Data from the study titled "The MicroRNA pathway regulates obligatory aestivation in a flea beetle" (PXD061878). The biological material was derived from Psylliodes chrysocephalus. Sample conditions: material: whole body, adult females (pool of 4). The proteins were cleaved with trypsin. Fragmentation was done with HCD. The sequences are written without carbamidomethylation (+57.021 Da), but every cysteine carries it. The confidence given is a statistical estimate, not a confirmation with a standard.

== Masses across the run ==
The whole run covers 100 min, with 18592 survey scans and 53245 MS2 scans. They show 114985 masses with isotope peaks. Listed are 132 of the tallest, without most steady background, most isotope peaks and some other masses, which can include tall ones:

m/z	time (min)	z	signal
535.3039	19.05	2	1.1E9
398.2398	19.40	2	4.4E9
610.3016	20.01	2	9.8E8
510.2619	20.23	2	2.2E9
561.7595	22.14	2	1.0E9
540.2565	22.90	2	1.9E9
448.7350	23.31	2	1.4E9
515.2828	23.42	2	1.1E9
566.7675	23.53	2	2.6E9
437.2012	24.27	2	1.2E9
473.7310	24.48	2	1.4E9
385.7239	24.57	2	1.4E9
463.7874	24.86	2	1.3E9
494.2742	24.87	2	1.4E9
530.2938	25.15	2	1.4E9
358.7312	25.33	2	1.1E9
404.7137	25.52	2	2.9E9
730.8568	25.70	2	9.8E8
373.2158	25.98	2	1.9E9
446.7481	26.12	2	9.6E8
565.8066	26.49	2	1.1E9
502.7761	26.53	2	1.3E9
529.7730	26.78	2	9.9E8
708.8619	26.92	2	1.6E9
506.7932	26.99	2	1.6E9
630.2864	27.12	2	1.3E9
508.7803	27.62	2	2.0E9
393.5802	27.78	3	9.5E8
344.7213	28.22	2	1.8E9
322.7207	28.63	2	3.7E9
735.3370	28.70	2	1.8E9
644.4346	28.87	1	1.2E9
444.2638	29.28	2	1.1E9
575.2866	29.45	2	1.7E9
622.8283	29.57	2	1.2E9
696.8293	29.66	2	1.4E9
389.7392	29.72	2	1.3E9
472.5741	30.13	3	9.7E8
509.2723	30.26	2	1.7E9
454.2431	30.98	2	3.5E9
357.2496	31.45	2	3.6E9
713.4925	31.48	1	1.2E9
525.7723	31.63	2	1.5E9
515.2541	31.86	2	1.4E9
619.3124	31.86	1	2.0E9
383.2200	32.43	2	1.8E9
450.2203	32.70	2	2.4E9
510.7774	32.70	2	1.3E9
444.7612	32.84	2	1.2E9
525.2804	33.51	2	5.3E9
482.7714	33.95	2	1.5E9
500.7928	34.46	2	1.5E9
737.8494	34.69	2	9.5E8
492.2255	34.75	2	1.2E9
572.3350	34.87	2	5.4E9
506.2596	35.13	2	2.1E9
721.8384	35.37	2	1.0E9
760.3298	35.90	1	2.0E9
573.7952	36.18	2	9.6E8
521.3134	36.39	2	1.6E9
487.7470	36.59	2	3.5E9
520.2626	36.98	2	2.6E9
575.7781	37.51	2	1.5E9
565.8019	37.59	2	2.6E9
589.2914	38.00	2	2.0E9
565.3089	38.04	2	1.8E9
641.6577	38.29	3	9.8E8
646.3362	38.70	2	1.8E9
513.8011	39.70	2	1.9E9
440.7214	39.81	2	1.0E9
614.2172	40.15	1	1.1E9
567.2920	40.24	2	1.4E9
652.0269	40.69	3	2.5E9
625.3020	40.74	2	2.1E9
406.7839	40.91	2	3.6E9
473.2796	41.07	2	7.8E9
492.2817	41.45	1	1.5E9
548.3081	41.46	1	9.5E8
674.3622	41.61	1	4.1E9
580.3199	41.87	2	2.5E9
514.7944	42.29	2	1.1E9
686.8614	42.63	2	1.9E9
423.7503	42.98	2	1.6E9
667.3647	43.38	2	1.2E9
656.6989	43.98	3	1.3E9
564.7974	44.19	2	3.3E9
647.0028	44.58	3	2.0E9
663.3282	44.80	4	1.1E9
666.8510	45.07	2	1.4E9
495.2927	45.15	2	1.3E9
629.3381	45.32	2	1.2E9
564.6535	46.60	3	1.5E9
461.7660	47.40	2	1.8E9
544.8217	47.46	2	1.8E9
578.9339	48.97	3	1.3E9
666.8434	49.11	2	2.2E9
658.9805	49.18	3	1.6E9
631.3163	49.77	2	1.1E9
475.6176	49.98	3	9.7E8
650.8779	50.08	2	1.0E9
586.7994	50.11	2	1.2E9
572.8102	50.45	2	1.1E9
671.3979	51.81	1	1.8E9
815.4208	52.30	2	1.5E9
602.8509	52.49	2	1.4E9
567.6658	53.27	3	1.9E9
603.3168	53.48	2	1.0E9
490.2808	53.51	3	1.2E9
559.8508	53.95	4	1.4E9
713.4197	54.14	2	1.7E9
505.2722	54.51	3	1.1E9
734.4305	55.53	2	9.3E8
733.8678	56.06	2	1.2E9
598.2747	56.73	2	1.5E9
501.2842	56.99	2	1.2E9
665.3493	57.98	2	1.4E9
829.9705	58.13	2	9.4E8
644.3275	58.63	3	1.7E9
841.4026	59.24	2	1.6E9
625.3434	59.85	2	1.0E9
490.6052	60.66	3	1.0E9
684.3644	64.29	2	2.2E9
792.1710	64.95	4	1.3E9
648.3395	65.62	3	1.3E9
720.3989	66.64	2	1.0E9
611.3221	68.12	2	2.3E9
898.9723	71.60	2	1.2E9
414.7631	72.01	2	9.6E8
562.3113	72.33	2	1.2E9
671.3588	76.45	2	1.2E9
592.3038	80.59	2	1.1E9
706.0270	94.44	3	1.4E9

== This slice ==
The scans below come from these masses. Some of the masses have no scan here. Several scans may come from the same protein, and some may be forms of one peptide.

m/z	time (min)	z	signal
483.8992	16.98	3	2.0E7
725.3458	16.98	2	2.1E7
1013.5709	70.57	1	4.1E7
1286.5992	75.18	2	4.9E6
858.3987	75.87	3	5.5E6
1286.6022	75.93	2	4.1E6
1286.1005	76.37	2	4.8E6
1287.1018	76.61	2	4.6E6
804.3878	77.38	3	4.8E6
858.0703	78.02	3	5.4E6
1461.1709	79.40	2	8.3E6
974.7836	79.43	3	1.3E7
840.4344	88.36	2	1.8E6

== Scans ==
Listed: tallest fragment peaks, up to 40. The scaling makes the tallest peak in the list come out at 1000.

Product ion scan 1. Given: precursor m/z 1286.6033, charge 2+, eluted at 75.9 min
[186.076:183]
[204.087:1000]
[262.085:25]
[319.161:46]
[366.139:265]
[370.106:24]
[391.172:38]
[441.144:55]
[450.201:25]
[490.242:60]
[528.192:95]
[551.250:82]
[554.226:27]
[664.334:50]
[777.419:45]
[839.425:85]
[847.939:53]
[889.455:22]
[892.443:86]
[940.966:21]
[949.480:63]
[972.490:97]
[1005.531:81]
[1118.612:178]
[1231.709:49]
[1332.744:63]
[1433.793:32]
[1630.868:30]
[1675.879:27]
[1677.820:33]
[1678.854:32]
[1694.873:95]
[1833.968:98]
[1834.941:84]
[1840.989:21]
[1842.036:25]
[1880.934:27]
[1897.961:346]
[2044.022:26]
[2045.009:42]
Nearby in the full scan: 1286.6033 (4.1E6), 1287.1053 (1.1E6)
Peptide candidates: {"M(ox)N(HexNAc2Hex2Fuc1)TTILLDIITMGDK at M+1": 0.90}
Source protein: Uncharacterized protein (PSYICH_LOCUS2983, A0A9P0CMK9)
Peak identities:
[186.076:183] = HexNAc-H2O
[204.087:1000] = HexNAc
[262.085:25] = b2
[319.161:46] = y3
[366.139:265] = HexHexNAc
[370.106:24] = ?
[391.172:38] = ?
[441.144:55] = ?
[450.201:25] = y4
[490.242:60] = ?
[528.192:95] = Hex2HexNAc
[551.250:82] = y5
[554.226:27] = ?
[664.334:50] = y6
[777.419:45] = y7
[839.425:85] = ?
[847.939:53] = Y0 2+
[889.455:22] = ?
[892.443:86] = y8
[940.966:21] = ?
[949.480:63] = Y1 2+
[972.490:97] = ?
[1005.531:81] = y9
[1118.612:178] = y10
[1231.709:49] = y11
[1332.744:63] = y12
[1433.793:32] = y13
[1630.868:30] = ?
[1675.879:27] = ?
[1677.820:33] = ?
[1678.854:32] = ?
[1694.873:95] = Y0
[1833.968:98] = ?
[1834.941:84] = ?
[1840.989:21] = ?
[1842.036:25] = ?
[1880.934:27] = ?
[1897.961:346] = Y1
[2044.022:26] = Y1+Fuc
[2045.009:42] = Y1+Fuc 13C

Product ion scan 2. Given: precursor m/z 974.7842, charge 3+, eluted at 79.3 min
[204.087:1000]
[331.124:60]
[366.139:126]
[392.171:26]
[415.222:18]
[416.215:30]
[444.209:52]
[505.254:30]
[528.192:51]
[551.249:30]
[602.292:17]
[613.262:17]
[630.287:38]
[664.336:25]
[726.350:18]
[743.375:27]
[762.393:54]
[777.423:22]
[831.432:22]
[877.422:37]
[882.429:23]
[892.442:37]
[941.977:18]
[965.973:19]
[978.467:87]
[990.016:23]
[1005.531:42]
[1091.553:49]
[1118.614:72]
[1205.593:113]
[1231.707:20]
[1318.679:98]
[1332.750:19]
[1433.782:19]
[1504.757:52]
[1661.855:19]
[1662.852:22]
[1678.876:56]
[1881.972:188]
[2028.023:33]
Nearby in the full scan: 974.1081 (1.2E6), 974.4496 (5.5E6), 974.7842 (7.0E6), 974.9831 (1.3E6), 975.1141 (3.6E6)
Peptide candidates: {"MN(HexNAc3Hex3Fuc1)TTILLDIITMGDK at M+2": 0.90}
Source protein: Uncharacterized protein (PSYICH_LOCUS2983, A0A9P0CMK9)
Peak identities:
[204.087:1000] = HexNAc
[331.124:60] = ?
[366.139:126] = HexHexNAc
[392.171:26] = ?
[415.222:18] = ?
[416.215:30] = ?
[444.209:52] = ?
[505.254:30] = ?
[528.192:51] = Hex2HexNAc
[551.249:30] = y5
[602.292:17] = ?
[613.262:17] = ?
[630.287:38] = ?
[664.336:25] = y6
[726.350:18] = ?
[743.375:27] = ?
[762.393:54] = ?
[777.423:22] = y7
[831.432:22] = ?
[877.422:37] = ?
[882.429:23] = ?
[892.442:37] = y8
[941.977:18] = ?
[965.973:19] = ?
[978.467:87] = ?
[990.016:23] = ?
[1005.531:42] = y9
[1091.553:49] = ?
[1118.614:72] = y10
[1205.593:113] = ?
[1231.707:20] = y11
[1318.679:98] = ?
[1332.750:19] = y12
[1433.782:19] = y13
[1504.757:52] = ?
[1661.855:19] = ?
[1662.852:22] = ?
[1678.876:56] = Y0
[1881.972:188] = Y1
[2028.023:33] = Y1+Fuc

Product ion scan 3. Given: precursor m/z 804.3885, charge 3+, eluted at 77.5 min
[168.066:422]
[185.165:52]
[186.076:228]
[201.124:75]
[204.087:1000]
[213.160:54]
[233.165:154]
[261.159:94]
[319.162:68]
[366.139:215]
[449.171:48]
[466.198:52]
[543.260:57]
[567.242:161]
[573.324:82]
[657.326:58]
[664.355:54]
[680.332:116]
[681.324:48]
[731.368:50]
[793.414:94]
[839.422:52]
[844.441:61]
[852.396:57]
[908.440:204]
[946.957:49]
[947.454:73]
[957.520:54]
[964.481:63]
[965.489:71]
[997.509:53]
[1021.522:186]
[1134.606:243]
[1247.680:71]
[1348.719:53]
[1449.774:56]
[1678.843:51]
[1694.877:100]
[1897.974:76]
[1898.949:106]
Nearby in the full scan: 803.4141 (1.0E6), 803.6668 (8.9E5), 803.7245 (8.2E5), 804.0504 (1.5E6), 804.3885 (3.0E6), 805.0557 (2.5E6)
Peptide candidates: no confident match

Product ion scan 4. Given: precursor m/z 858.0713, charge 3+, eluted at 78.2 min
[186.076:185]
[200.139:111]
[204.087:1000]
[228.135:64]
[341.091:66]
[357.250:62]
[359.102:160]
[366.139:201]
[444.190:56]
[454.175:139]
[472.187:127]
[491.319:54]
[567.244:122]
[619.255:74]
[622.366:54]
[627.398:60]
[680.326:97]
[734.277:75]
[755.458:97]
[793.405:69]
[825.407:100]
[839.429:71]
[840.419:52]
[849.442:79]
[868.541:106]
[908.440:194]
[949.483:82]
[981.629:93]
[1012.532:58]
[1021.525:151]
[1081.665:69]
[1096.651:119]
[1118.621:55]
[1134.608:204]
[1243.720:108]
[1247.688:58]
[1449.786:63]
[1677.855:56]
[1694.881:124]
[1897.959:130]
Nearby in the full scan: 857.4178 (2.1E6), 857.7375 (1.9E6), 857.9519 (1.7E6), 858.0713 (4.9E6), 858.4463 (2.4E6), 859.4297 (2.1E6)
Peptide candidates: {"MNTTILLDIITM(ox)GDK carrying about 876 Da of N-glycan of unsettled composition, taking the precursor as the M+1 isotope peak": 0.90}
Source protein: Uncharacterized protein (PSYICH_LOCUS2983, A0A9P0CMK9)
Peak identities:
[186.076:185] = HexNAc-H2O
[200.139:111] = ?
[204.087:1000] = HexNAc
[228.135:64] = ?
[341.091:66] = ?
[357.250:62] = ?
[359.102:160] = ?
[366.139:201] = HexHexNAc
[444.190:56] = ?
[454.175:139] = ?
[472.187:127] = ?
[491.319:54] = ?
[567.244:122] = y5
[619.255:74] = ?
[622.366:54] = ?
[627.398:60] = ?
[680.326:97] = y6
[734.277:75] = ?
[755.458:97] = ?
[793.405:69] = y7
[825.407:100] = ?
[839.429:71] = ?
[840.419:52] = ?
[849.442:79] = ?
[868.541:106] = ?
[908.440:194] = y8
[949.483:82] = Y1 2+
[981.629:93] = ?
[1012.532:58] = ?
[1021.525:151] = y9
[1081.665:69] = ?
[1096.651:119] = ?
[1118.621:55] = ?
[1134.608:204] = y10
[1243.720:108] = ?
[1247.688:58] = y11
[1449.786:63] = y13
[1677.855:56] = ?
[1694.881:124] = Y0
[1897.959:130] = Y1

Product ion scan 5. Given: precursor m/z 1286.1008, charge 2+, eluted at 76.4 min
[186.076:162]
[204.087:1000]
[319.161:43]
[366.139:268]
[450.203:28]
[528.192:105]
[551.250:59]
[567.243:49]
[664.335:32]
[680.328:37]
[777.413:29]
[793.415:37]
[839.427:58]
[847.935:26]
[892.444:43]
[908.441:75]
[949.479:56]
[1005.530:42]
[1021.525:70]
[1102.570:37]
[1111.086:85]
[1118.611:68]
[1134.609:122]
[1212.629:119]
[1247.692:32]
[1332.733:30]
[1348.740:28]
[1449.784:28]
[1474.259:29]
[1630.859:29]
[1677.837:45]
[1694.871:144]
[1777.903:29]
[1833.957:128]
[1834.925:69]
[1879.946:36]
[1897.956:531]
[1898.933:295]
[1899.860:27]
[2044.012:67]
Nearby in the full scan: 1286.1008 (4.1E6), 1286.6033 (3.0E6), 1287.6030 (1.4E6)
Peptide candidates: {"MN(HexNAc2Hex2Fuc1)TTILLDIITM(ox)GDK": 0.90}
Source protein: Uncharacterized protein (PSYICH_LOCUS2983, A0A9P0CMK9)
Peak identities:
[186.076:162] = HexNAc-H2O
[204.087:1000] = HexNAc
[319.161:43] = y3
[366.139:268] = HexHexNAc
[450.203:28] = ?
[528.192:105] = Hex2HexNAc
[551.250:59] = ?
[567.243:49] = y5
[664.335:32] = ?
[680.328:37] = y6
[777.413:29] = ?
[793.415:37] = y7
[839.427:58] = ?
[847.935:26] = Y0 2+
[892.444:43] = ?
[908.441:75] = y8
[949.479:56] = Y1 2+
[1005.530:42] = ?
[1021.525:70] = y9
[1102.570:37] = ?
[1111.086:85] = ?
[1118.611:68] = ?
[1134.609:122] = y10
[1212.629:119] = ?
[1247.692:32] = y11
[1332.733:30] = ?
[1348.740:28] = y12
[1449.784:28] = y13
[1474.259:29] = ?
[1630.859:29] = ?
[1677.837:45] = ?
[1694.871:144] = Y0
[1777.903:29] = ?
[1833.957:128] = ?
[1834.925:69] = ?
[1879.946:36] = ?
[1897.956:531] = Y1
[1898.933:295] = ?
[1899.860:27] = ?
[2044.012:67] = Y1+Fuc

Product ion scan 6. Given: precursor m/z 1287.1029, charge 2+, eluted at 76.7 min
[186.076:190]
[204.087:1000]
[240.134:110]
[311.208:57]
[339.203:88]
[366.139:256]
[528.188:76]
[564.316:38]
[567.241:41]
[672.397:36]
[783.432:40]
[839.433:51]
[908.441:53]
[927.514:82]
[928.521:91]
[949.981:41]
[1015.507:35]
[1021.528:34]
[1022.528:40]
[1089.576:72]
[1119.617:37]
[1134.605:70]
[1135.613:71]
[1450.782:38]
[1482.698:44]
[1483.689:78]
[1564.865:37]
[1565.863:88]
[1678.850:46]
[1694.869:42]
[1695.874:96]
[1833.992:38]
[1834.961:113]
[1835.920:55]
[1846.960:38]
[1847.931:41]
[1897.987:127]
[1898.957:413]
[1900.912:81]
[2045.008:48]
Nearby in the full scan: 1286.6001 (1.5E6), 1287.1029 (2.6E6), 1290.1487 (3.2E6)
Peptide candidates: {"MN(HexNAc2Hex2Fuc1)TTILLDIITM(ox)GDK at M+2": 0.90}
Source protein: Uncharacterized protein (PSYICH_LOCUS2983, A0A9P0CMK9)
Peak identities:
[186.076:190] = HexNAc-H2O
[204.087:1000] = HexNAc
[240.134:110] = ?
[311.208:57] = ?
[339.203:88] = ?
[366.139:256] = HexHexNAc
[528.188:76] = Hex2HexNAc
[564.316:38] = ?
[567.241:41] = y5
[672.397:36] = ?
[783.432:40] = ?
[839.433:51] = ?
[908.441:53] = y8
[927.514:82] = ?
[928.521:91] = ?
[949.981:41] = ?
[1015.507:35] = ?
[1021.528:34] = y9
[1022.528:40] = Y1+Fuc 2+
[1089.576:72] = ?
[1119.617:37] = ?
[1134.605:70] = y10
[1135.613:71] = y10 13C
[1450.782:38] = ?
[1482.698:44] = ?
[1483.689:78] = ?
[1564.865:37] = ?
[1565.863:88] = ?
[1678.850:46] = ?
[1694.869:42] = Y0
[1695.874:96] = Y0 13C
[1833.992:38] = ?
[1834.961:113] = ?
[1835.920:55] = ?
[1846.960:38] = ?
[1847.931:41] = ?
[1897.987:127] = Y1
[1898.957:413] = ?
[1900.912:81] = ?
[2045.008:48] = ?

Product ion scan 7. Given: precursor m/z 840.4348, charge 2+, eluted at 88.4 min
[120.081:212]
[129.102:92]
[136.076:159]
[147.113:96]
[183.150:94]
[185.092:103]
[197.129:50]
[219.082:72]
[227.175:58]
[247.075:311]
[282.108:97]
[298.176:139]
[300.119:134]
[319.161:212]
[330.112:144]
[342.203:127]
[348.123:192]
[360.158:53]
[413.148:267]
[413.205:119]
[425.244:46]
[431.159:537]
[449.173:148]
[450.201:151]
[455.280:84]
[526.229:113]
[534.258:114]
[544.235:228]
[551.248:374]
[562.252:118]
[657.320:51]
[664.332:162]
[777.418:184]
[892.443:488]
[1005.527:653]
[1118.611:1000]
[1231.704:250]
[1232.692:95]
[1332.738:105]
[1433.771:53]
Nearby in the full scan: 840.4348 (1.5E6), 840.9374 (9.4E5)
Peptide candidates: {"MN(deam)TTILLDIITMGDK": 0.95}
Source protein: Uncharacterized protein (PSYICH_LOCUS2983, A0A9P0CMK9)
Peak identities:
[120.081:212] = ?
[129.102:92] = y1-H2O
[136.076:159] = ?
[147.113:96] = y1
[183.150:94] = ?
[185.092:103] = ?
[197.129:50] = ?
[219.082:72] = a2
[227.175:58] = int(IL)
[247.075:311] = b2
[282.108:97] = ?
[298.176:139] = ?
[300.119:134] = ?
[319.161:212] = y3
[330.112:144] = b3-H2O
[342.203:127] = int(LLD)
[348.123:192] = b3
[360.158:53] = ?
[413.148:267] = ?
[413.205:119] = ?
[425.244:46] = ?
[431.159:537] = b4-H2O
[449.173:148] = b4
[450.201:151] = y4
[455.280:84] = ?
[526.229:113] = ?
[534.258:114] = a5
[544.235:228] = ?
[551.248:374] = y5
[562.252:118] = b5
[657.320:51] = b6-H2O
[664.332:162] = y6
[777.418:184] = y7
[892.443:488] = y8
[1005.527:653] = y9
[1118.611:1000] = y10
[1231.704:250] = y11
[1232.692:95] = ?
[1332.738:105] = y12
[1433.771:53] = ?

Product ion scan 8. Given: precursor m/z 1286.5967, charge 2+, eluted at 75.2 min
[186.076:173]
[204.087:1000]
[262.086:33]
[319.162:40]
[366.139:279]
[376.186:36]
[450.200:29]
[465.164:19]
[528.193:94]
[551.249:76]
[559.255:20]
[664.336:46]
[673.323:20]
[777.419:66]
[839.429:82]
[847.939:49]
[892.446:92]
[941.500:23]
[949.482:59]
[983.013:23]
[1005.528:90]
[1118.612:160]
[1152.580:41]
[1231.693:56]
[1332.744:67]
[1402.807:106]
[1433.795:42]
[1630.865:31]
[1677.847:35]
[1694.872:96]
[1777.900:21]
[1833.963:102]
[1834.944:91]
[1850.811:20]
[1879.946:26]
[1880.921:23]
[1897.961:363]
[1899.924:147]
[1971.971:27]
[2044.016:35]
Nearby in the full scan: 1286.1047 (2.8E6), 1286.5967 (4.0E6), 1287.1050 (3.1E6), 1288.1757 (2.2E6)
Peptide candidates: {"M(ox)N(HexNAc2Hex2Fuc1)TTILLDIITMGDK at M+1": 0.90}
Source protein: Uncharacterized protein (PSYICH_LOCUS2983, A0A9P0CMK9)
Peak identities:
[186.076:173] = HexNAc-H2O
[204.087:1000] = HexNAc
[262.086:33] = b2
[319.162:40] = y3
[366.139:279] = HexHexNAc
[376.186:36] = ?
[450.200:29] = y4
[465.164:19] = ?
[528.193:94] = Hex2HexNAc
[551.249:76] = y5
[559.255:20] = b5-H2O
[664.336:46] = y6
[673.323:20] = b6-NH3
[777.419:66] = y7
[839.429:82] = ?
[847.939:49] = Y0 2+
[892.446:92] = y8
[941.500:23] = ?
[949.482:59] = Y1 2+
[983.013:23] = ?
[1005.528:90] = y9
[1118.612:160] = y10
[1152.580:41] = ?
[1231.693:56] = y11
[1332.744:67] = y12
[1402.807:106] = ?
[1433.795:42] = y13
[1630.865:31] = ?
[1677.847:35] = ?
[1694.872:96] = Y0
[1777.900:21] = ?
[1833.963:102] = ?
[1834.944:91] = ?
[1850.811:20] = ?
[1879.946:26] = ?
[1880.921:23] = ?
[1897.961:363] = Y1
[1899.924:147] = ?
[1971.971:27] = ?
[2044.016:35] = Y1+Fuc

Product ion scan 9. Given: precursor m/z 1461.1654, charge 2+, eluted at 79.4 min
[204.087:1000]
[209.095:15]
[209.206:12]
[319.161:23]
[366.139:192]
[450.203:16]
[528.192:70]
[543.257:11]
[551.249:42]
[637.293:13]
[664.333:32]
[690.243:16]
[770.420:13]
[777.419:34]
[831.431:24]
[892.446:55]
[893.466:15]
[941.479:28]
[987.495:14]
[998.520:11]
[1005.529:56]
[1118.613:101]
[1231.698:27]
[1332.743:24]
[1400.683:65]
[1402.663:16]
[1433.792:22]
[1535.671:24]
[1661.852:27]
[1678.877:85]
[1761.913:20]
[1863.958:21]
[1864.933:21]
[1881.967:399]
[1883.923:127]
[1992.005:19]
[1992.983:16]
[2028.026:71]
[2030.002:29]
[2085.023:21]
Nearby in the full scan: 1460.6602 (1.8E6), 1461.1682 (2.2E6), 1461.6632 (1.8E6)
Peptide candidates: {"MN(HexNAc3Hex3Fuc1)TTILLDIITMGDK at M+1": 0.90}
Source protein: Uncharacterized protein (PSYICH_LOCUS2983, A0A9P0CMK9)
Peak identities:
[204.087:1000] = HexNAc
[209.095:15] = ?
[209.206:12] = ?
[319.161:23] = y3
[366.139:192] = HexHexNAc
[450.203:16] = y4
[528.192:70] = Hex2HexNAc
[543.257:11] = b5-H2O
[551.249:42] = y5
[637.293:13] = ?
[664.333:32] = y6
[690.243:16] = ?
[770.420:13] = ?
[777.419:34] = y7
[831.431:24] = ?
[892.446:55] = y8
[893.466:15] = ?
[941.479:28] = Y1 2+
[987.495:14] = ?
[998.520:11] = b9-NH3
[1005.529:56] = y9
[1118.613:101] = y10
[1231.698:27] = y11
[1332.743:24] = y12
[1400.683:65] = ?
[1402.663:16] = ?
[1433.792:22] = y13
[1535.671:24] = ?
[1661.852:27] = ?
[1678.877:85] = Y0
[1761.913:20] = ?
[1863.958:21] = ?
[1864.933:21] = ?
[1881.967:399] = Y1
[1883.923:127] = ?
[1992.005:19] = ?
[1992.983:16] = ?
[2028.026:71] = Y1+Fuc
[2030.002:29] = ?
[2085.023:21] = Y2

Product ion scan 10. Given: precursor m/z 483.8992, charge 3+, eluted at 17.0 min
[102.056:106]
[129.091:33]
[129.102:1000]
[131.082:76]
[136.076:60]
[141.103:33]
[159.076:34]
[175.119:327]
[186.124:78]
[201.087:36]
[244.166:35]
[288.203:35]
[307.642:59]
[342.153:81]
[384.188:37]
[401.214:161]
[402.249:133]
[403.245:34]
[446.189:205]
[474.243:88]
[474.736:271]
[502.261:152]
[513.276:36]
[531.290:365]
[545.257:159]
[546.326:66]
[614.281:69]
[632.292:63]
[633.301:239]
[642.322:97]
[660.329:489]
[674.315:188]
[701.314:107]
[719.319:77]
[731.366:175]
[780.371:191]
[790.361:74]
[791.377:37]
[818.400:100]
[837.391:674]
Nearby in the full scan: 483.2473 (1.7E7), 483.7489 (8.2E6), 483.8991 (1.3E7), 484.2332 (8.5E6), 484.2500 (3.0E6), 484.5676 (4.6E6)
Peptide candidates: {"KDSDVSSAEENLR": 0.99}
Source protein: Uncharacterized protein (PSYICH_LOCUS2983, A0A9P0CMK9)
Peak identities:
[102.056:106] = imm E
[129.091:33] = ?
[129.102:1000] = ?
[131.082:76] = int(SA-CO)
[136.076:60] = ?
[141.103:33] = ?
[159.076:34] = int(SA)
[175.119:327] = y1
[186.124:78] = ?
[201.087:36] = int(AE)
[244.166:35] = ?
[288.203:35] = y2
[307.642:59] = b6-H2O 2+
[342.153:81] = ?
[384.188:37] = ?
[401.214:161] = ?
[402.249:133] = y3
[403.245:34] = ?
[446.189:205] = b4
[474.243:88] = ?
[474.736:271] = ?
[502.261:152] = ?
[513.276:36] = y4-H2O
[531.290:365] = y4
[545.257:159] = b5
[546.326:66] = ?
[614.281:69] = b6-H2O
[632.292:63] = b6
[633.301:239] = ?
[642.322:97] = y5-H2O
[660.329:489] = y5
[674.315:188] = ?
[701.314:107] = b7-H2O
[719.319:77] = b7
[731.366:175] = y6
[780.371:191] = ?
[790.361:74] = b8
[791.377:37] = ?
[818.400:100] = y7
[837.391:674] = ?

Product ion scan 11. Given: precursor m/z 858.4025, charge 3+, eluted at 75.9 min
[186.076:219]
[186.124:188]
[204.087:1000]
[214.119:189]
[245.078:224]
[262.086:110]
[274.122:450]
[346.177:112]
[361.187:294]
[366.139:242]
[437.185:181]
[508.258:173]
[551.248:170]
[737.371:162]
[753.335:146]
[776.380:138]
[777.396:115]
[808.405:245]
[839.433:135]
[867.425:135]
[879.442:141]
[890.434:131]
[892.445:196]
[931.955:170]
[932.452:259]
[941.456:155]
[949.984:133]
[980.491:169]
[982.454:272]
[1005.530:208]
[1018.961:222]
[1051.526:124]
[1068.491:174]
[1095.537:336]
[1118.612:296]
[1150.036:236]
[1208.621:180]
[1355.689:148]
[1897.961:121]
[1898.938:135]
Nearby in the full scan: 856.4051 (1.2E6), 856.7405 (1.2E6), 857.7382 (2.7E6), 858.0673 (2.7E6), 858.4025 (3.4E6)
Peptide candidates: no peptide assigned

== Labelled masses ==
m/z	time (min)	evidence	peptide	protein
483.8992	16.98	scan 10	KDSDVSSAEENLR	Uncharacterized protein (A0A9P0CMK9)
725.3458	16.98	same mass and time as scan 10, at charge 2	KDSDVSSAEENLR	Uncharacterized protein (A0A9P0CMK9)
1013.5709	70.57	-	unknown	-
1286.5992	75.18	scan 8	M(ox)N(HexNAc2Hex2Fuc1)TTILLDIITMGDK at M+1	Uncharacterized protein (A0A9P0CMK9)
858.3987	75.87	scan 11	unknown	-
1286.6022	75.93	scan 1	M(ox)N(HexNAc2Hex2Fuc1)TTILLDIITMGDK at M+1	Uncharacterized protein (A0A9P0CMK9)
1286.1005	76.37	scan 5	MN(HexNAc2Hex2Fuc1)TTILLDIITM(ox)GDK	Uncharacterized protein (A0A9P0CMK9)
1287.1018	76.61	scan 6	MN(HexNAc2Hex2Fuc1)TTILLDIITM(ox)GDK at M+2	Uncharacterized protein (A0A9P0CMK9)
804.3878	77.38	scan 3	unknown	-
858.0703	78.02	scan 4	MNTTILLDIITM(ox)GDK, glycosylated (about 876 Da of glycan, composition uncertain), taking the precursor as the M+1 isotope peak	Uncharacterized protein (A0A9P0CMK9)
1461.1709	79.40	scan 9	MN(HexNAc3Hex3Fuc1)TTILLDIITMGDK at M+1	Uncharacterized protein (A0A9P0CMK9)
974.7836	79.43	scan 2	MN(HexNAc3Hex3Fuc1)TTILLDIITMGDK at M+2	Uncharacterized protein (A0A9P0CMK9)
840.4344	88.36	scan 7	MN(deam)TTILLDIITMGDK	Uncharacterized protein (A0A9P0CMK9)

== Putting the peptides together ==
- Scans 1, 2, 4, 5, 6, 7, 8, 9 and 10: 2 peptides of Uncharacterized protein (PSYICH_LOCUS2983, A0A9P0CMK9). These scans cover residues 20-32 and 42-56 of its 230 residues.